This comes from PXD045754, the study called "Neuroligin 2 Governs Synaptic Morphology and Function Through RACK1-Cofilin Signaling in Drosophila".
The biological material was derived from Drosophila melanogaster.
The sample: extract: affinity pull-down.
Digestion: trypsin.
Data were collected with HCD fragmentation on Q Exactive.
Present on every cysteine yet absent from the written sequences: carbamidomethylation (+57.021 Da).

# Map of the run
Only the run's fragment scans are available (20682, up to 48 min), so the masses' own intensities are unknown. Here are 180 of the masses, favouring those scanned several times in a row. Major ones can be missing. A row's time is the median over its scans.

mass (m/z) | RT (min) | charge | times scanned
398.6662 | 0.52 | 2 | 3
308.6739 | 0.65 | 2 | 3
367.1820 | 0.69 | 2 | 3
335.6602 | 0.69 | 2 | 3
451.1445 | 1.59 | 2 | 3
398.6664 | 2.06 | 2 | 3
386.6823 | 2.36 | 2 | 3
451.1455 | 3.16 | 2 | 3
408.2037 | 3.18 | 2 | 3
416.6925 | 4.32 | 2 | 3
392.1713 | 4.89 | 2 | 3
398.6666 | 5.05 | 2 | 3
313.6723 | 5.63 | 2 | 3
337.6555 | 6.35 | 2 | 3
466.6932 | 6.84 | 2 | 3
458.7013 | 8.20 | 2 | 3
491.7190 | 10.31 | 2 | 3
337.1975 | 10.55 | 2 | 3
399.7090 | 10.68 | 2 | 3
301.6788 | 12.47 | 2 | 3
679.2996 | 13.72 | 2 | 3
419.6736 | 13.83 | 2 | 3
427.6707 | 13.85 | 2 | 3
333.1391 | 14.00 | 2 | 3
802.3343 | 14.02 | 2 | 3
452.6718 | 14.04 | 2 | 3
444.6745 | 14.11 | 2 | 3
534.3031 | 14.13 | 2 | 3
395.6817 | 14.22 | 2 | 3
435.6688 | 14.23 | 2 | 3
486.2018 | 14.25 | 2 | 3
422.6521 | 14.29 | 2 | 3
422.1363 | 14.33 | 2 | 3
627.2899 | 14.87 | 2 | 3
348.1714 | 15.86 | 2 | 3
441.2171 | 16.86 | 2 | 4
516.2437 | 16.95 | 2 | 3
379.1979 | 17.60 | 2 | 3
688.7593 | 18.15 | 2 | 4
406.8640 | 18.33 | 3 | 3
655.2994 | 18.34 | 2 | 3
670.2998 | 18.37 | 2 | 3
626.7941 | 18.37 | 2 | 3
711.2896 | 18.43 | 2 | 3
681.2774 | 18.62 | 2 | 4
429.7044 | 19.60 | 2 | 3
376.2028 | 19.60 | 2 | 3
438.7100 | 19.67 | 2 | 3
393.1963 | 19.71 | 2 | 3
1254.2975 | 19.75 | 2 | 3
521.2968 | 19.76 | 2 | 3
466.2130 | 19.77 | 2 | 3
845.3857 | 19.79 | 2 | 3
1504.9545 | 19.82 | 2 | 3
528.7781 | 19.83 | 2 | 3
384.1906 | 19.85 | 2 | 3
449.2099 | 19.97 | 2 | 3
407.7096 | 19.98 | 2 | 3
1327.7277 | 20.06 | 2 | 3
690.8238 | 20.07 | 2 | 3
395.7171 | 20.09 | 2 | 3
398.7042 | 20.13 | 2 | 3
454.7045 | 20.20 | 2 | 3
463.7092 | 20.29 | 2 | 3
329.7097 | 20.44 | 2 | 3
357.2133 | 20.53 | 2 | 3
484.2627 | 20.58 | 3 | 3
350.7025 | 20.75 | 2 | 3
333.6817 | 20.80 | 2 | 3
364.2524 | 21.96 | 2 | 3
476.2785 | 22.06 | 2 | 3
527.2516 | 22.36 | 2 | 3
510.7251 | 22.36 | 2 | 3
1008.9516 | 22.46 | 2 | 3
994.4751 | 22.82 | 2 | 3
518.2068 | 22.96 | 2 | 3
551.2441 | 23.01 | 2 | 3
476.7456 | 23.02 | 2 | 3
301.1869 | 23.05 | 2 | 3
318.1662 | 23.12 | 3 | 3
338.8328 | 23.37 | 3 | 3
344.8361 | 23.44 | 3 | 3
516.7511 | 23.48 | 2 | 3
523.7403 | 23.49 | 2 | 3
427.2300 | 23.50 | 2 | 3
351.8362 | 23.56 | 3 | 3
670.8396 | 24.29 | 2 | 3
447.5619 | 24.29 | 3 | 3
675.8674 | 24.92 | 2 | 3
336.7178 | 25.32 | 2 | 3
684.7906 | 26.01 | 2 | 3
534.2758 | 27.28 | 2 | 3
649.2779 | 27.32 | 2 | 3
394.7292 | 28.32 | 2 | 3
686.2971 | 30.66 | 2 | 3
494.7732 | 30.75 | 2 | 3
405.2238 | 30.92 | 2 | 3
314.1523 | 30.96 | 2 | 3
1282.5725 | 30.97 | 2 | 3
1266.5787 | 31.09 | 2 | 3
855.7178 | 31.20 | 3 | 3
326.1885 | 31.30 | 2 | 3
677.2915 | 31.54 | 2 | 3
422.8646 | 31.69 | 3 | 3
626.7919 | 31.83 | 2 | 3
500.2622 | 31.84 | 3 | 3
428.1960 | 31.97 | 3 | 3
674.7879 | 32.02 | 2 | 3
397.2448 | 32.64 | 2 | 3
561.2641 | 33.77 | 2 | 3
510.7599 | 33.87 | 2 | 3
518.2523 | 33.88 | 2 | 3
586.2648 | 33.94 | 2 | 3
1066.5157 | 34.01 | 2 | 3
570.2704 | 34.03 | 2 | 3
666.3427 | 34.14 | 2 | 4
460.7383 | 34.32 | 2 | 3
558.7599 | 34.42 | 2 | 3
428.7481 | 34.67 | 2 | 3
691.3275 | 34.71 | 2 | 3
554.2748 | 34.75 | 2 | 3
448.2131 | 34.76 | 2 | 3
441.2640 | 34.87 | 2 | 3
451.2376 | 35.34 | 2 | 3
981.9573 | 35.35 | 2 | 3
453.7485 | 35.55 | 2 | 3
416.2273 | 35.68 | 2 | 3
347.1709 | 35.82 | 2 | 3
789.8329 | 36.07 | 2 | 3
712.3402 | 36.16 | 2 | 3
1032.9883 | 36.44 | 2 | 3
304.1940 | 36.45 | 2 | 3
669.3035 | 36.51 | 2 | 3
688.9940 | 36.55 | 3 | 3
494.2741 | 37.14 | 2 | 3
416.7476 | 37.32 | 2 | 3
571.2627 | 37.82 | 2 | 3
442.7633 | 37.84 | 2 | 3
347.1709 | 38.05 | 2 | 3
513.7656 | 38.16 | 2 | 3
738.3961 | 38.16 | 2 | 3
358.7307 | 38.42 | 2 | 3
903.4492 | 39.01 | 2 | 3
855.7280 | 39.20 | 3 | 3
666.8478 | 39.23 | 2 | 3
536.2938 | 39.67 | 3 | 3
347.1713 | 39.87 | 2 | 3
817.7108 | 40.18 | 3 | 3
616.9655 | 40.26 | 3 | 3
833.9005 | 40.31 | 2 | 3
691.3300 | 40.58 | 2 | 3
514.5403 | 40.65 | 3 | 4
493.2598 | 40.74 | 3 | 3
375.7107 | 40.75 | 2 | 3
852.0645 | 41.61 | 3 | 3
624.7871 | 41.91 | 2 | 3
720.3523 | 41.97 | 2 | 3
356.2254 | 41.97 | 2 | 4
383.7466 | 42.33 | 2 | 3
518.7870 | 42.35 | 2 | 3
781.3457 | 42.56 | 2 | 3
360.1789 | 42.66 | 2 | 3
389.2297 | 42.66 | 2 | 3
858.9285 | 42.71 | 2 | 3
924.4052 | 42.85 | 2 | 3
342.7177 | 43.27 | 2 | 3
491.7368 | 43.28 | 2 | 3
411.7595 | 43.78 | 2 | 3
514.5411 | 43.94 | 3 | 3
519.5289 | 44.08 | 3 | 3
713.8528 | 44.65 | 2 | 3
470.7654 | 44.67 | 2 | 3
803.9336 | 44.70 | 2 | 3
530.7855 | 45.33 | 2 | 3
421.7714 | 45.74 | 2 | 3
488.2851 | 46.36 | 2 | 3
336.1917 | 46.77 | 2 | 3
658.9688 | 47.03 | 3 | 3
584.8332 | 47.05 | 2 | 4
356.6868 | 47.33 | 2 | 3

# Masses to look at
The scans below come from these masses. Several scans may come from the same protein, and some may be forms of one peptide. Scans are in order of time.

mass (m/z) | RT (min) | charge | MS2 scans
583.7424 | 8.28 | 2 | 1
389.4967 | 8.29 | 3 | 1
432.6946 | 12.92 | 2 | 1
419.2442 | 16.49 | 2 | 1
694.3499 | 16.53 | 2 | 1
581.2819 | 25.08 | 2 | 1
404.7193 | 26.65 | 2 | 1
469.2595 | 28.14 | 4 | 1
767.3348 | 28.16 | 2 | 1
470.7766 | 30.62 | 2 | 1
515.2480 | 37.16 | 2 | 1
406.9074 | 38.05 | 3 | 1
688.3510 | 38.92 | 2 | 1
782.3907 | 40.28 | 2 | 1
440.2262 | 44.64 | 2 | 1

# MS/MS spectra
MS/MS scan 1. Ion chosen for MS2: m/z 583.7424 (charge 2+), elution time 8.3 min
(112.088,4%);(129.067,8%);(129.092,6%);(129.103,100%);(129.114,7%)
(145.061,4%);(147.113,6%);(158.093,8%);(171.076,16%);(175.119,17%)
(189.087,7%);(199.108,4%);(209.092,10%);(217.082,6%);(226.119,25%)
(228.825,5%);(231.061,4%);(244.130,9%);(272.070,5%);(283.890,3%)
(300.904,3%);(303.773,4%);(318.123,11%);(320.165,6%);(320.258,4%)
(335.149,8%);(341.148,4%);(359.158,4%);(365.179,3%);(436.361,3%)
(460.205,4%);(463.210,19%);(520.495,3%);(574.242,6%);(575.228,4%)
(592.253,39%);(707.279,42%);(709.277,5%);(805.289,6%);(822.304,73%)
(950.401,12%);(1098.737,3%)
Ions assigned: 822.304 = y6, 707.279 = y5, 592.253 = y4, 463.210 = y3, 175.119 = y1, 950.401 = y7, 318.123 = y2-NH3, 244.130 = int(DK), 335.149 = y2, 158.093 = y1-NH3, 189.087 = a2, 129.114 = immonium R, 574.242 = y4-H2O, 217.082 = b2, 575.228 = b5, 359.158 = int(DKD), 112.088 = immonium R-NH3, 231.061 = int(DD), 460.205 = b4
Best match: TDKDDEQCR
Certainty: secure, 99%

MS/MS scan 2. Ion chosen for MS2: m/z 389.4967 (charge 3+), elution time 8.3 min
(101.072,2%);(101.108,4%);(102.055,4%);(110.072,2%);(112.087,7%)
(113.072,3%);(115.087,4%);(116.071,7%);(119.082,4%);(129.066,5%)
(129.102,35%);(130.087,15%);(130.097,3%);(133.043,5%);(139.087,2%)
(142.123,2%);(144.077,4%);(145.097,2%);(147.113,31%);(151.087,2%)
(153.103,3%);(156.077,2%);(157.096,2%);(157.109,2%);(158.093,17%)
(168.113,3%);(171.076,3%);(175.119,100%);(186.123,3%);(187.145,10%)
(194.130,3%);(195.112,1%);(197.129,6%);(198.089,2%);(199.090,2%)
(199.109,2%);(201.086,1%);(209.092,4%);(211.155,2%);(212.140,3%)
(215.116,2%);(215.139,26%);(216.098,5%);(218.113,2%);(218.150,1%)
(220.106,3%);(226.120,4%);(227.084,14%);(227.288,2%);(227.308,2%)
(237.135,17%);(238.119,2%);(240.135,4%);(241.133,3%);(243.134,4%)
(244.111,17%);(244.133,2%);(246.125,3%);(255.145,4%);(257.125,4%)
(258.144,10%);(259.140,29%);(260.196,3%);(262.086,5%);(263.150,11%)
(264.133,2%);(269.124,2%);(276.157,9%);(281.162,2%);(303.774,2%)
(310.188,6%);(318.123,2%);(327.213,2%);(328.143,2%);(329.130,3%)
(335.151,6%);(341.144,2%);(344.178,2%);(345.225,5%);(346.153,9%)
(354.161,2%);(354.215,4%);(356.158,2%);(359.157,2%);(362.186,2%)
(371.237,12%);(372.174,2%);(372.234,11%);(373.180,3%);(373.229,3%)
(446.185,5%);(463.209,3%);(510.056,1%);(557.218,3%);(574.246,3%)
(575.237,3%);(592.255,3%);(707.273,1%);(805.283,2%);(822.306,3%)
Same neutral mass as scan 1, at another charge and at about the same time. Shared peaks include scan 1's b5, y1, y2, y3, y4, y5 and y6.
Ions assigned: 175.119 = y1, 158.093 = y1-NH3, 112.087 = immonium R-NH3, 335.151 = y2, 446.185 = y3-NH3, 133.043 = immonium C(cam), 102.055 = immonium E, 101.108 = immonium K, 463.209 = y3, 574.246 = y4-H2O, 822.306 = y6, 575.237 = b5, 557.218 = b5-H2O, 592.255 = y4, 157.109 = y1-H2O, 101.072 = immonium Q, 805.283 = y6-NH3, 318.123 = y2-NH3, 359.157 = int(DKD), 707.273 = y5
Best match: TDKDDEQCR
Certainty: secure, 99%

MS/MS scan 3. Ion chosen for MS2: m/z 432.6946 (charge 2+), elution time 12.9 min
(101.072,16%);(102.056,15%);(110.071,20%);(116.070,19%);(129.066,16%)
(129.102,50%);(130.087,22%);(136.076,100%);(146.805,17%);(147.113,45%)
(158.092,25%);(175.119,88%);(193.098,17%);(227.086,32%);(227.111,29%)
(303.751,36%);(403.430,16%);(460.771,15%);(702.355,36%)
Ions assigned: -
Best match: no reliable match

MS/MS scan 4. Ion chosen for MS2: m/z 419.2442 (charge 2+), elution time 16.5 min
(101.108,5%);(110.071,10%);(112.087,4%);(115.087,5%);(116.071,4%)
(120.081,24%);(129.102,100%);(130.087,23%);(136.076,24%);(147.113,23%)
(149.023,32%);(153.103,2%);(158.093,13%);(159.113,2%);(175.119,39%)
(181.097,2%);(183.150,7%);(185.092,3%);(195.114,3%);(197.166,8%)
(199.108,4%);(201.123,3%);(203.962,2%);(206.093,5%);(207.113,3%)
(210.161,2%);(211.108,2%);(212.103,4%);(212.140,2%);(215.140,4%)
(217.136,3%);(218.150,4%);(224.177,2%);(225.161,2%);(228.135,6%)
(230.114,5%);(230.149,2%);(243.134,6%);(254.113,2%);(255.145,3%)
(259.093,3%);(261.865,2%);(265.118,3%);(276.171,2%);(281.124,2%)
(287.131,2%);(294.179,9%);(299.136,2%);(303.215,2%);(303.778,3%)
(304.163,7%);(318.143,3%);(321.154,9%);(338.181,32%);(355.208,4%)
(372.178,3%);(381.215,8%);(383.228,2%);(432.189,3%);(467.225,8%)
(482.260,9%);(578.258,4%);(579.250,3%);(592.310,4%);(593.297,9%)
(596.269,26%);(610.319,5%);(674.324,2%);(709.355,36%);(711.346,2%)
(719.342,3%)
Ions assigned: 129.102 = y1-H2O, 120.081 = immonium F, 147.113 = y1, 130.087 = y1-NH3, 482.260 = y4, 593.297 = y5-NH3, 294.179 = y2, 381.215 = y3, 101.108 = a1, 610.319 = y5, 592.310 = y5-H2O, 210.161 = b2-H2O, 276.171 = y2-H2O
Best match: KVQTSFK
Certainty: secure, 98%

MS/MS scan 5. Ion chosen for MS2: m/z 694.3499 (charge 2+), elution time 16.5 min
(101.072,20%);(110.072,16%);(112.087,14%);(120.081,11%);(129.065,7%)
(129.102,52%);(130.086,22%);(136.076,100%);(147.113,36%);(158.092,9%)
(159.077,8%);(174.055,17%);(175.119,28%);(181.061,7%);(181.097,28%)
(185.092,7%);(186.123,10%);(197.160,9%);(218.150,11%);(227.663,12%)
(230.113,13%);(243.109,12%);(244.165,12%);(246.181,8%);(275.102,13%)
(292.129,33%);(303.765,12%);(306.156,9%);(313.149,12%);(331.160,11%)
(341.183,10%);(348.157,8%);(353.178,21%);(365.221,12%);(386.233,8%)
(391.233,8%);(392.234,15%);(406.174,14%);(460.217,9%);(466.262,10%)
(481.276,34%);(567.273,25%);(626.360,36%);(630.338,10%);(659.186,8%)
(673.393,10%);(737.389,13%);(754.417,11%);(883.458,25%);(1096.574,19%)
Ions assigned: 136.076 = immonium Y, 129.102 = y1-H2O, 626.360 = y5, 147.113 = y1, 292.129 = b2, 883.458 = y7, 130.086 = y1-NH3, 101.072 = immonium Q, 1096.574 = y9, 406.174 = b3, 112.087 = immonium R-NH3, 737.389 = y6-NH3, 275.102 = b2-NH3, 244.165 = y2, 754.417 = y6
Best match: YQNVEQPERPK
Certainty: secure, 99%

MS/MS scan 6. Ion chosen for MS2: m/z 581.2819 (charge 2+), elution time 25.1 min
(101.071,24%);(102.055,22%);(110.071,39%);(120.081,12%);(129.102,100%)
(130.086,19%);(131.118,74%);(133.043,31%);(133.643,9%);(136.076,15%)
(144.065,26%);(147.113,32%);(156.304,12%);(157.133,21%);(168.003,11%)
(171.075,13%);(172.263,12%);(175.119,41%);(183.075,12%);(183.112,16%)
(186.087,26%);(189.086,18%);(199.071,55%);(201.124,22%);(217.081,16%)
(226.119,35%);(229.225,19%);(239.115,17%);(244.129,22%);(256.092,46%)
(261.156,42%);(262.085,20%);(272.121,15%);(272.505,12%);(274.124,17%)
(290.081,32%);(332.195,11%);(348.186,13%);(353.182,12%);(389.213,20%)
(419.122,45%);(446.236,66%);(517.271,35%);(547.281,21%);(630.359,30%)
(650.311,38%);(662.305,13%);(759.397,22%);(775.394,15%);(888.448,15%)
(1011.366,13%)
Ions assigned: 129.102 = y1-H2O, 446.236 = y5, 419.122 = int(CEE), 261.156 = y2, 517.271 = y6, 147.113 = y1, 133.043 = immonium C(cam), 630.359 = y7, 186.087 = int(AGG), 244.129 = y2-NH3, 759.397 = y8, 102.055 = immonium E, 389.213 = y4, 130.086 = y1-NH3, 274.124 = b2, 888.448 = y9, 332.195 = y3
Best match: ICEELAGGANK
Certainty: secure, 99%

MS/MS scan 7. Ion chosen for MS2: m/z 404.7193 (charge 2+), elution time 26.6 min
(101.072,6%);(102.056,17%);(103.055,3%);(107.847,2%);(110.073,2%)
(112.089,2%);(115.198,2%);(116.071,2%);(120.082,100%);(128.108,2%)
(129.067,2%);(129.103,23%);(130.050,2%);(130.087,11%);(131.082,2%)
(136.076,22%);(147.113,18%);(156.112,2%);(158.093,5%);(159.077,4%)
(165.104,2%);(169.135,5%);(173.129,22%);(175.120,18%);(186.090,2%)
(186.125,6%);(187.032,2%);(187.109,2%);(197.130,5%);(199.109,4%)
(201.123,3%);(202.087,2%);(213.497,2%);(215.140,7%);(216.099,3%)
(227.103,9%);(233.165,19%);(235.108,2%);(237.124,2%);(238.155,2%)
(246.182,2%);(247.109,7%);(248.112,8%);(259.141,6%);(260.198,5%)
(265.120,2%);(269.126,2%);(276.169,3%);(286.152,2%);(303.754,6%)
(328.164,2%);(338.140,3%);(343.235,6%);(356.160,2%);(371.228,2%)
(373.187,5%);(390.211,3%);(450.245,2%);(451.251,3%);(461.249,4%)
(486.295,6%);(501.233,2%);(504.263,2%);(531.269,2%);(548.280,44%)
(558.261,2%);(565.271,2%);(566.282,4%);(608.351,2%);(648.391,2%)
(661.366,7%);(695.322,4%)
Ions assigned: 120.082 = immonium F, 548.280 = y5, 173.129 = int(LS-CO), 233.165 = a2, 175.120 = y1, 661.366 = y6, 259.141 = y2-NH3, 158.093 = y1-NH3, 373.187 = y3-NH3, 461.249 = y4, 159.077 = int(SA), 276.169 = y2, 216.099 = int(NT), 390.211 = y3, 201.123 = int(LS), 131.082 = int(SA-CO), 112.089 = immonium R-NH3, 186.090 = int(AN)
Best match: FLSANTR
Certainty: secure, 99%

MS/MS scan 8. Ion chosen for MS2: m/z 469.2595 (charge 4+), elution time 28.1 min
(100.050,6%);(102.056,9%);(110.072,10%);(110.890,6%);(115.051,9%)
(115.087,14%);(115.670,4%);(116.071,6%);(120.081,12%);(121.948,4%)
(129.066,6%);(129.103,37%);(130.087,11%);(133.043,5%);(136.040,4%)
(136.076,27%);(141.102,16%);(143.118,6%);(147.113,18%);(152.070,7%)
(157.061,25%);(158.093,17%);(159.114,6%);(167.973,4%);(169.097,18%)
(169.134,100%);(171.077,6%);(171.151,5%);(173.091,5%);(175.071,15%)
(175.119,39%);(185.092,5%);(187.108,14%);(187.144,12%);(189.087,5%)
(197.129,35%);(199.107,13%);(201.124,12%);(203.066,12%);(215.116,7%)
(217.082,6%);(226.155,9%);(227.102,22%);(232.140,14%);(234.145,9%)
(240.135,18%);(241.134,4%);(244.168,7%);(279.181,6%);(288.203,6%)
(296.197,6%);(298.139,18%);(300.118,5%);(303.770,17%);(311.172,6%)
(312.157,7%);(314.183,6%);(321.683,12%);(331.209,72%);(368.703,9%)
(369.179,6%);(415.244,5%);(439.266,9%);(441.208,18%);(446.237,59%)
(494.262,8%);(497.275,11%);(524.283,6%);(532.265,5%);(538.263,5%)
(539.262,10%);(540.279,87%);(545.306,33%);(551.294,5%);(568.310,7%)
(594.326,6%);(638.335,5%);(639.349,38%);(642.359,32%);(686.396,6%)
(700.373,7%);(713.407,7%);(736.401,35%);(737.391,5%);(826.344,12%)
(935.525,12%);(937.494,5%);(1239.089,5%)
Ions assigned: 331.209 = y3, 446.237 = y4, 175.119 = y1, 545.306 = y5, 642.359 = y6, 298.139 = int(APE), 240.135 = b5-H2O 2+, 158.093 = y1-NH3, 232.140 = y2, 935.525 = b10, 321.683 = y6 2+, 497.275 = b5, 102.056 = immonium E, 226.155 = b2, 494.262 = int(PEAPV), 215.116 = y2-NH3, 312.157 = int(PVD), 311.172 = int(PAAA), 369.179 = int(PAAE), 279.181 = b3-H2O, 314.183 = y3-NH3, 594.326 = int(PAAEKP)
Best match: KPAAEKPAAAPEAPVDVGR
Certainty: secure, 99%

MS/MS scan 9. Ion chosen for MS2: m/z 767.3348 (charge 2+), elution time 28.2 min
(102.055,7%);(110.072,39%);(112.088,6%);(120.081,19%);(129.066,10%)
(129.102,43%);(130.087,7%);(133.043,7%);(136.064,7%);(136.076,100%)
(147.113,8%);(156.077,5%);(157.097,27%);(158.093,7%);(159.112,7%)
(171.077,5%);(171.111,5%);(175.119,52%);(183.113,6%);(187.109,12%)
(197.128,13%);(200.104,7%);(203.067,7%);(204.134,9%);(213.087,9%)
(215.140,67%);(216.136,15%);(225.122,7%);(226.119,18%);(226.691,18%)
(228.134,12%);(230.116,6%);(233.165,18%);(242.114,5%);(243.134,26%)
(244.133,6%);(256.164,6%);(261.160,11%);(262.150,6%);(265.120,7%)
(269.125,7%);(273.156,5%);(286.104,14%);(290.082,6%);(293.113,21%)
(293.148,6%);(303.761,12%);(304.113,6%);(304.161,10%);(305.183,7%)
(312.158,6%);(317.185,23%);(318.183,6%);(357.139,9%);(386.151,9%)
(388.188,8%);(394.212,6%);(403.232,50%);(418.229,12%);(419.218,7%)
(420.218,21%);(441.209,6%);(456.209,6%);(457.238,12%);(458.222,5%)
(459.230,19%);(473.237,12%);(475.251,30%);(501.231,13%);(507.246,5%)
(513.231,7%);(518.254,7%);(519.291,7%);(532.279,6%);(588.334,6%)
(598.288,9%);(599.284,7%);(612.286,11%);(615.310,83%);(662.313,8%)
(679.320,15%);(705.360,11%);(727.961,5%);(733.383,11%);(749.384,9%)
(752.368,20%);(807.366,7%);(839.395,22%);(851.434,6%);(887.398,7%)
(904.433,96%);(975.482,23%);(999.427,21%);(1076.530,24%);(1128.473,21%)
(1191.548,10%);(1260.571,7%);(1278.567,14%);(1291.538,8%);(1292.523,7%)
Ions assigned: 136.076 = immonium Y, 615.310 = y5, 215.140 = a2, 175.119 = y1, 403.232 = y3, 110.072 = immonium H, 243.134 = b2, 839.395 = y7, 1128.473 = y9, 999.427 = y8, 752.368 = y6, 501.231 = y4-NH3, 304.161 = y2, 598.288 = y5-NH3, 1291.538 = y10, 388.188 = b3-H2O, 133.043 = immonium C(cam), 225.122 = b2-H2O, 102.055 = a1, 158.093 = y1-NH3, 518.254 = y4, 312.158 = int(PDV), 112.088 = immonium R-NH3
Best match: ELYECSHPDVER
Certainty: secure, 99%
Likely also present: GVVSDTAPQCVSSAR [z=2] - 157.097 = b2, 256.164 = b3, 420.218 = y4, 458.222 = b5, 519.291 = y5, 679.320 = y6, 904.433 = y8, 1191.548 = y11, 1278.567 = y12

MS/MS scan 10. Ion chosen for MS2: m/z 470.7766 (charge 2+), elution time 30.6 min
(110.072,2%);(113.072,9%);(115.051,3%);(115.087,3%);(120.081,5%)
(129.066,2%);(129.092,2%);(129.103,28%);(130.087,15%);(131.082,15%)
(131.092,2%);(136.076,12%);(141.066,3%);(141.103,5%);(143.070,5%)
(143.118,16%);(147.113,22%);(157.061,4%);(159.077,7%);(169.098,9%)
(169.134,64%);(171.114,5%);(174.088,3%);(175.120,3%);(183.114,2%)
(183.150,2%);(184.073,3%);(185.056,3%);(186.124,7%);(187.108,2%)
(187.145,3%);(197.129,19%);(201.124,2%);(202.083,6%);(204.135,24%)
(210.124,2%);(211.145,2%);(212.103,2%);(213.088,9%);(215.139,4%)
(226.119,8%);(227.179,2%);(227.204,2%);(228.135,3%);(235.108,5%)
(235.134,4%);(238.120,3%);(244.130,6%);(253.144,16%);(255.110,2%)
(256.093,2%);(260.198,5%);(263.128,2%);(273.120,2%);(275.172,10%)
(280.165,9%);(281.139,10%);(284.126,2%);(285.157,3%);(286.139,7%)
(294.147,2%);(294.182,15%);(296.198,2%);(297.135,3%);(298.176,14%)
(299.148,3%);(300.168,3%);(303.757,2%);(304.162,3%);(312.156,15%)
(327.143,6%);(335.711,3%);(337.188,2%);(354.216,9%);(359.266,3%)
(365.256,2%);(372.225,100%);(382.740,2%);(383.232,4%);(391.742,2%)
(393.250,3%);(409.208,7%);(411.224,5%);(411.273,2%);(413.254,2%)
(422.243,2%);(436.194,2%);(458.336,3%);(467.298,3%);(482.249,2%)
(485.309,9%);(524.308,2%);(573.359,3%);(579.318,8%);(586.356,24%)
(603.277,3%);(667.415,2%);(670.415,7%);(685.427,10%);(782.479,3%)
Ions assigned: 372.225 = y4, 129.103 = y1-H2O, 586.356 = y6, 204.135 = y2, 147.113 = y1, 131.082 = a2, 130.087 = y1-NH3, 298.176 = int(TPV), 275.172 = y3, 685.427 = y7, 280.165 = int(TPV-H2O), 485.309 = y5, 354.216 = y4-H2O, 226.119 = int(PAG), 186.124 = y2-H2O, 159.077 = b2, 383.232 = y8-NH3 2+, 238.120 = b3-H2O, 782.479 = y8, 228.135 = a3, 141.066 = b2-H2O, 187.108 = y2-NH3, 667.415 = y7-H2O, 131.092 = y1-NH3 13C, 382.740 = y8-H2O 2+, 391.742 = y8 2+, 337.188 = b4-H2O
Best match: GTPVTLPAGK
Certainty: secure, 99%

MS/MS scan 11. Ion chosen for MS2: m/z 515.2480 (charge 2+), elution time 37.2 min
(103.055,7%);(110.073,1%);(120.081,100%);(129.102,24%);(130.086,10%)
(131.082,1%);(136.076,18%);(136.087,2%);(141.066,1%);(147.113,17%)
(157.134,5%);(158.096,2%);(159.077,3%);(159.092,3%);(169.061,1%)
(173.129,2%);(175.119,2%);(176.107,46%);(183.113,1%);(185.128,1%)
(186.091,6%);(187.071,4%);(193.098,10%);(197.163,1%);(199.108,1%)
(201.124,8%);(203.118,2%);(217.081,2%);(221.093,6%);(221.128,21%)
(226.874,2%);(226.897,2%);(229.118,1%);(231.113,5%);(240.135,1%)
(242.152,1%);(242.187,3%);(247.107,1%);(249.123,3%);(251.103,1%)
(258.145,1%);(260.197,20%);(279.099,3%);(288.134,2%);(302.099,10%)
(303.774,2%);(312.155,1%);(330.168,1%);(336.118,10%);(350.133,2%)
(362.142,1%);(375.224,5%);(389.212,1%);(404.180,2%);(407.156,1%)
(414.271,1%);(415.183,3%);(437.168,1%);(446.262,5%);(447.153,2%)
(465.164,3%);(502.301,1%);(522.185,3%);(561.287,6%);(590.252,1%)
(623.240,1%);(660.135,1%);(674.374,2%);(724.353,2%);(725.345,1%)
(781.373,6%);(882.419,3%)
Ions assigned: 120.081 = immonium F, 129.102 = y1-H2O, 221.128 = a2, 260.197 = y2, 136.076 = immonium Y, 147.113 = y1, 130.086 = y1-NH3, 336.118 = int(GYD), 193.098 = int(GY-CO), 302.099 = int(DAD), 201.124 = int(DL-CO), 781.373 = y7, 561.287 = y5, 221.093 = int(GY), 231.113 = b2-H2O, 446.262 = y4, 375.224 = y3, 187.071 = int(DA), 882.419 = y8, 465.164 = int(YDAD), 279.099 = int(YD), 249.123 = b2, 159.077 = int(TG), 415.183 = int(DADL), 242.187 = y2-H2O, 288.134 = b3-H2O, 724.353 = y6, 350.133 = int(YDA), 229.118 = int(DL), 437.168 = int(TGYD), 407.156 = int(GYDA), 131.082 = int(TG-CO), 141.066 = int(TG-H2O), 251.103 = int(YD-CO)
Best match: FTGYDADLK
Certainty: secure, 99%

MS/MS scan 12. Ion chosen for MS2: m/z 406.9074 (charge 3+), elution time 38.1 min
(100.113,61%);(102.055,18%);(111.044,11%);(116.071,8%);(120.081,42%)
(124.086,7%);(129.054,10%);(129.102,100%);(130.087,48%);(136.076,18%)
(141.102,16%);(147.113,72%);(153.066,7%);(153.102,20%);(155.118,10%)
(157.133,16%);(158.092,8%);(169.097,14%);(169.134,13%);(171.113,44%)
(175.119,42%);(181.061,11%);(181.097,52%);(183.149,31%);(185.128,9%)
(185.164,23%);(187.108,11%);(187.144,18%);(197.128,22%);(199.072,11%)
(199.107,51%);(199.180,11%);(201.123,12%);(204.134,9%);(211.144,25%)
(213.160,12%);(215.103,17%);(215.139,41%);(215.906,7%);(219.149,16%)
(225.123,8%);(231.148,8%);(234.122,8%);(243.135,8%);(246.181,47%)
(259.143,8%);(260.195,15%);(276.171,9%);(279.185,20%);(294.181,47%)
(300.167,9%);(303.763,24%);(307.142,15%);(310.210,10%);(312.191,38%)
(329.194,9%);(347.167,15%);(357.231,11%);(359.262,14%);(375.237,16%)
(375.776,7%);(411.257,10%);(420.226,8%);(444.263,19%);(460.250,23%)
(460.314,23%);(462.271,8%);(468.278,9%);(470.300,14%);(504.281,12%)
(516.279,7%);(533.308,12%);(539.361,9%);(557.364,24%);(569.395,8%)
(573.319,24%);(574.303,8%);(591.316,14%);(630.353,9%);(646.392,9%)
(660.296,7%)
Ions assigned: 129.102 = y1-H2O, 147.113 = y1, 130.087 = y1-NH3, 246.181 = y2, 294.181 = int(PTI-H2O), 120.081 = immonium F, 312.191 = int(PTI), 557.364 = y5, 460.314 = y4, 279.185 = y5 2+, 102.055 = immonium E, 375.237 = b3, 591.316 = b5, 359.262 = y3, 504.281 = b4, 357.231 = b3-H2O, 411.257 = int(PTIV), 276.171 = b2, 539.361 = y5-H2O, 259.143 = b2-NH3
Best match: KFVESAPTIVK
Certainty: secure, 99%

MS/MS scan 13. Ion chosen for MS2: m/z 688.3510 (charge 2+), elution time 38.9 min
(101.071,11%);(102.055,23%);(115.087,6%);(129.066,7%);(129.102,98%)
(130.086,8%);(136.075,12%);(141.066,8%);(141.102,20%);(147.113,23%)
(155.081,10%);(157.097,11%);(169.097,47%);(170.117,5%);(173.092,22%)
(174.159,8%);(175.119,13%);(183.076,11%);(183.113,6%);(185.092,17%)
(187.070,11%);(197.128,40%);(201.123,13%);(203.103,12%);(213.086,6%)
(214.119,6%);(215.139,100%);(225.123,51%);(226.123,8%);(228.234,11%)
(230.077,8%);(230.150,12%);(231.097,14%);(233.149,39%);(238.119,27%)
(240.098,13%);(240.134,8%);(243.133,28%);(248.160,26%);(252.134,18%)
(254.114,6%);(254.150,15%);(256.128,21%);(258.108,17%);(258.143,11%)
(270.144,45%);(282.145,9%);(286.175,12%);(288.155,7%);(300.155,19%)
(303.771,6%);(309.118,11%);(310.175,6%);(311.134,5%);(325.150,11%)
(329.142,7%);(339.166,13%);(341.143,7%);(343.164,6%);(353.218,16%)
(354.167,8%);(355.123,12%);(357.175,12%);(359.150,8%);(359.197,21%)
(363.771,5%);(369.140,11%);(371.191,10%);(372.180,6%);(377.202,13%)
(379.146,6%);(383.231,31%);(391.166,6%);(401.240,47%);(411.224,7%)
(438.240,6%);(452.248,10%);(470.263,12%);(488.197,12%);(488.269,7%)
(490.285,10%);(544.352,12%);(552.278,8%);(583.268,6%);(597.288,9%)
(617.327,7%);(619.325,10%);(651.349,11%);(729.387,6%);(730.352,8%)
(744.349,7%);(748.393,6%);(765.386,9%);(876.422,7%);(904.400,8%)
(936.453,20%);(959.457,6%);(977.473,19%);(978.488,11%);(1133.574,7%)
Ions assigned: 215.139 = a2, 129.102 = y1-H2O, 225.123 = b2-H2O, 243.133 = b2, 248.160 = y2, 102.055 = a1, 147.113 = y1, 359.197 = y3-H2O, 300.155 = b3, 977.473 = y8, 377.202 = y3, 230.150 = y2-H2O, 488.197 = int(TEQE), 258.143 = int(GVT), 101.071 = immonium Q, 371.191 = int(QEL), 490.285 = y4, 619.325 = y5, 282.145 = b3-H2O, 240.134 = int(GVT-H2O), 730.352 = y6-NH3, 130.086 = y1-NH3, 1133.574 = y10, 876.422 = y7, 959.457 = y8-H2O, 729.387 = y6-H2O
Best match: ELGVTEQELETK
Certainty: secure, 99%

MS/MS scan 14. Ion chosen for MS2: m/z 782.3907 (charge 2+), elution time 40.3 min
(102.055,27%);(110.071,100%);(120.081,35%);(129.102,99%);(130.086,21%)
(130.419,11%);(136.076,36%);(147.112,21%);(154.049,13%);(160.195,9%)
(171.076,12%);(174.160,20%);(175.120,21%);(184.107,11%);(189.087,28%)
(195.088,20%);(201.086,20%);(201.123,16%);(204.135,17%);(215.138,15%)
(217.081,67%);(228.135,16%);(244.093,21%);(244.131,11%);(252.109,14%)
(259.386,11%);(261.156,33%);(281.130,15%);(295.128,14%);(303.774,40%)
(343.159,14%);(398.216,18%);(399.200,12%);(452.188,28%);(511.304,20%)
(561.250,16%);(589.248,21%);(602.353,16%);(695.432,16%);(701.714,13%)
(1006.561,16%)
Ions assigned: -
Best match: unassigned

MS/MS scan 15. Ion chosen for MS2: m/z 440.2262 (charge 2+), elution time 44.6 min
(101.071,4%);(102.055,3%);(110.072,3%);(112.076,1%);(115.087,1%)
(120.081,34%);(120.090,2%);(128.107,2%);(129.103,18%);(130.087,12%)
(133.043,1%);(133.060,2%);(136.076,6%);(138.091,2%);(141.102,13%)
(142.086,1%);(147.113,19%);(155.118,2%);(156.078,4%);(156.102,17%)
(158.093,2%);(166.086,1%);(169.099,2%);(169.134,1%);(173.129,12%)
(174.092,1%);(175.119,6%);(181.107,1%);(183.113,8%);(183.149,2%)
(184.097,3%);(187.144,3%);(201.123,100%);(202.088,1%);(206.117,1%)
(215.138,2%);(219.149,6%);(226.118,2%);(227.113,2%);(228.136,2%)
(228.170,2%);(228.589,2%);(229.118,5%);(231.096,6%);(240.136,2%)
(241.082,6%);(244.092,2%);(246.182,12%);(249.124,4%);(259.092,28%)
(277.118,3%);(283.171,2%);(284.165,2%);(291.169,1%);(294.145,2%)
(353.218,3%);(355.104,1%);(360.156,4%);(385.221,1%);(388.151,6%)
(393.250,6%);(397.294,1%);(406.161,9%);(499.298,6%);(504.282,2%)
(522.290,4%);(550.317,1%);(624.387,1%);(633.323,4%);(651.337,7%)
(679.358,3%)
Ions assigned: 201.123 = a2, 120.081 = immonium F, 259.092 = int(EE), 147.113 = y1, 129.103 = y1-H2O, 130.087 = y1-NH3, 246.182 = y2, 406.161 = int(EEF), 651.337 = y5, 393.250 = y3, 231.096 = int(EE-CO), 388.151 = int(EEF-H2O), 241.082 = int(EE-H2O), 229.118 = b2, 522.290 = y4, 249.124 = int(EF-CO), 633.323 = y5-H2O, 277.118 = int(EF), 102.055 = immonium E, 228.170 = y2-H2O, 504.282 = y4-H2O
Best match: DIEEFVK
Certainty: secure, 98%

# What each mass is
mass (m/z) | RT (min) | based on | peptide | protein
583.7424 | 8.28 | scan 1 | TDKDDEQCR | Rpn13
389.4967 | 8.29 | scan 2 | TDKDDEQCR | Rpn13
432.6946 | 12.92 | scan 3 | unassigned | -
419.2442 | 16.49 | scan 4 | KVQTSFK | mRpL12
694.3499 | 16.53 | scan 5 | YQNVEQPERPK | mRpL16
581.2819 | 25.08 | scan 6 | ICEELAGGANK | Galk
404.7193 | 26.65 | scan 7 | FLSANTR | Galk
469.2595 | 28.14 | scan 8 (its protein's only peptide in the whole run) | KPAAEKPAAAPEAPVDVGR | AIMP1 (rests on one peptide)
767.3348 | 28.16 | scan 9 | ELYECSHPDVER | Galk
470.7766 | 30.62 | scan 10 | GTPVTLPAGK | Galk
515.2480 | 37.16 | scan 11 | FTGYDADLK | Galk
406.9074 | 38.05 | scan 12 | KFVESAPTIVK | mRpL12
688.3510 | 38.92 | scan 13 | ELGVTEQELETK | Galk
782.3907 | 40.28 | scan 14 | unassigned | -
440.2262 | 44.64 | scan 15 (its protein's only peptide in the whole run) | DIEEFVK | Persulfide dioxygenase ETHE1, mitochondrial (Q86PD3) (rests on one peptide)

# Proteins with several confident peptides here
- Scans 4 and 12: 2 peptides of GM03767p (mRpL12, Q9VSR5). These scans cover residues 109-115 and 147-157 of its 182 residues.
- Scans 6, 7, 9, 10, 11 and 13: 6 peptides of GH11113p (Galk, Q95U34). These scans cover residues 105-113, 234-243, 326-344, 371-381 and 400-411 of its 490 residues.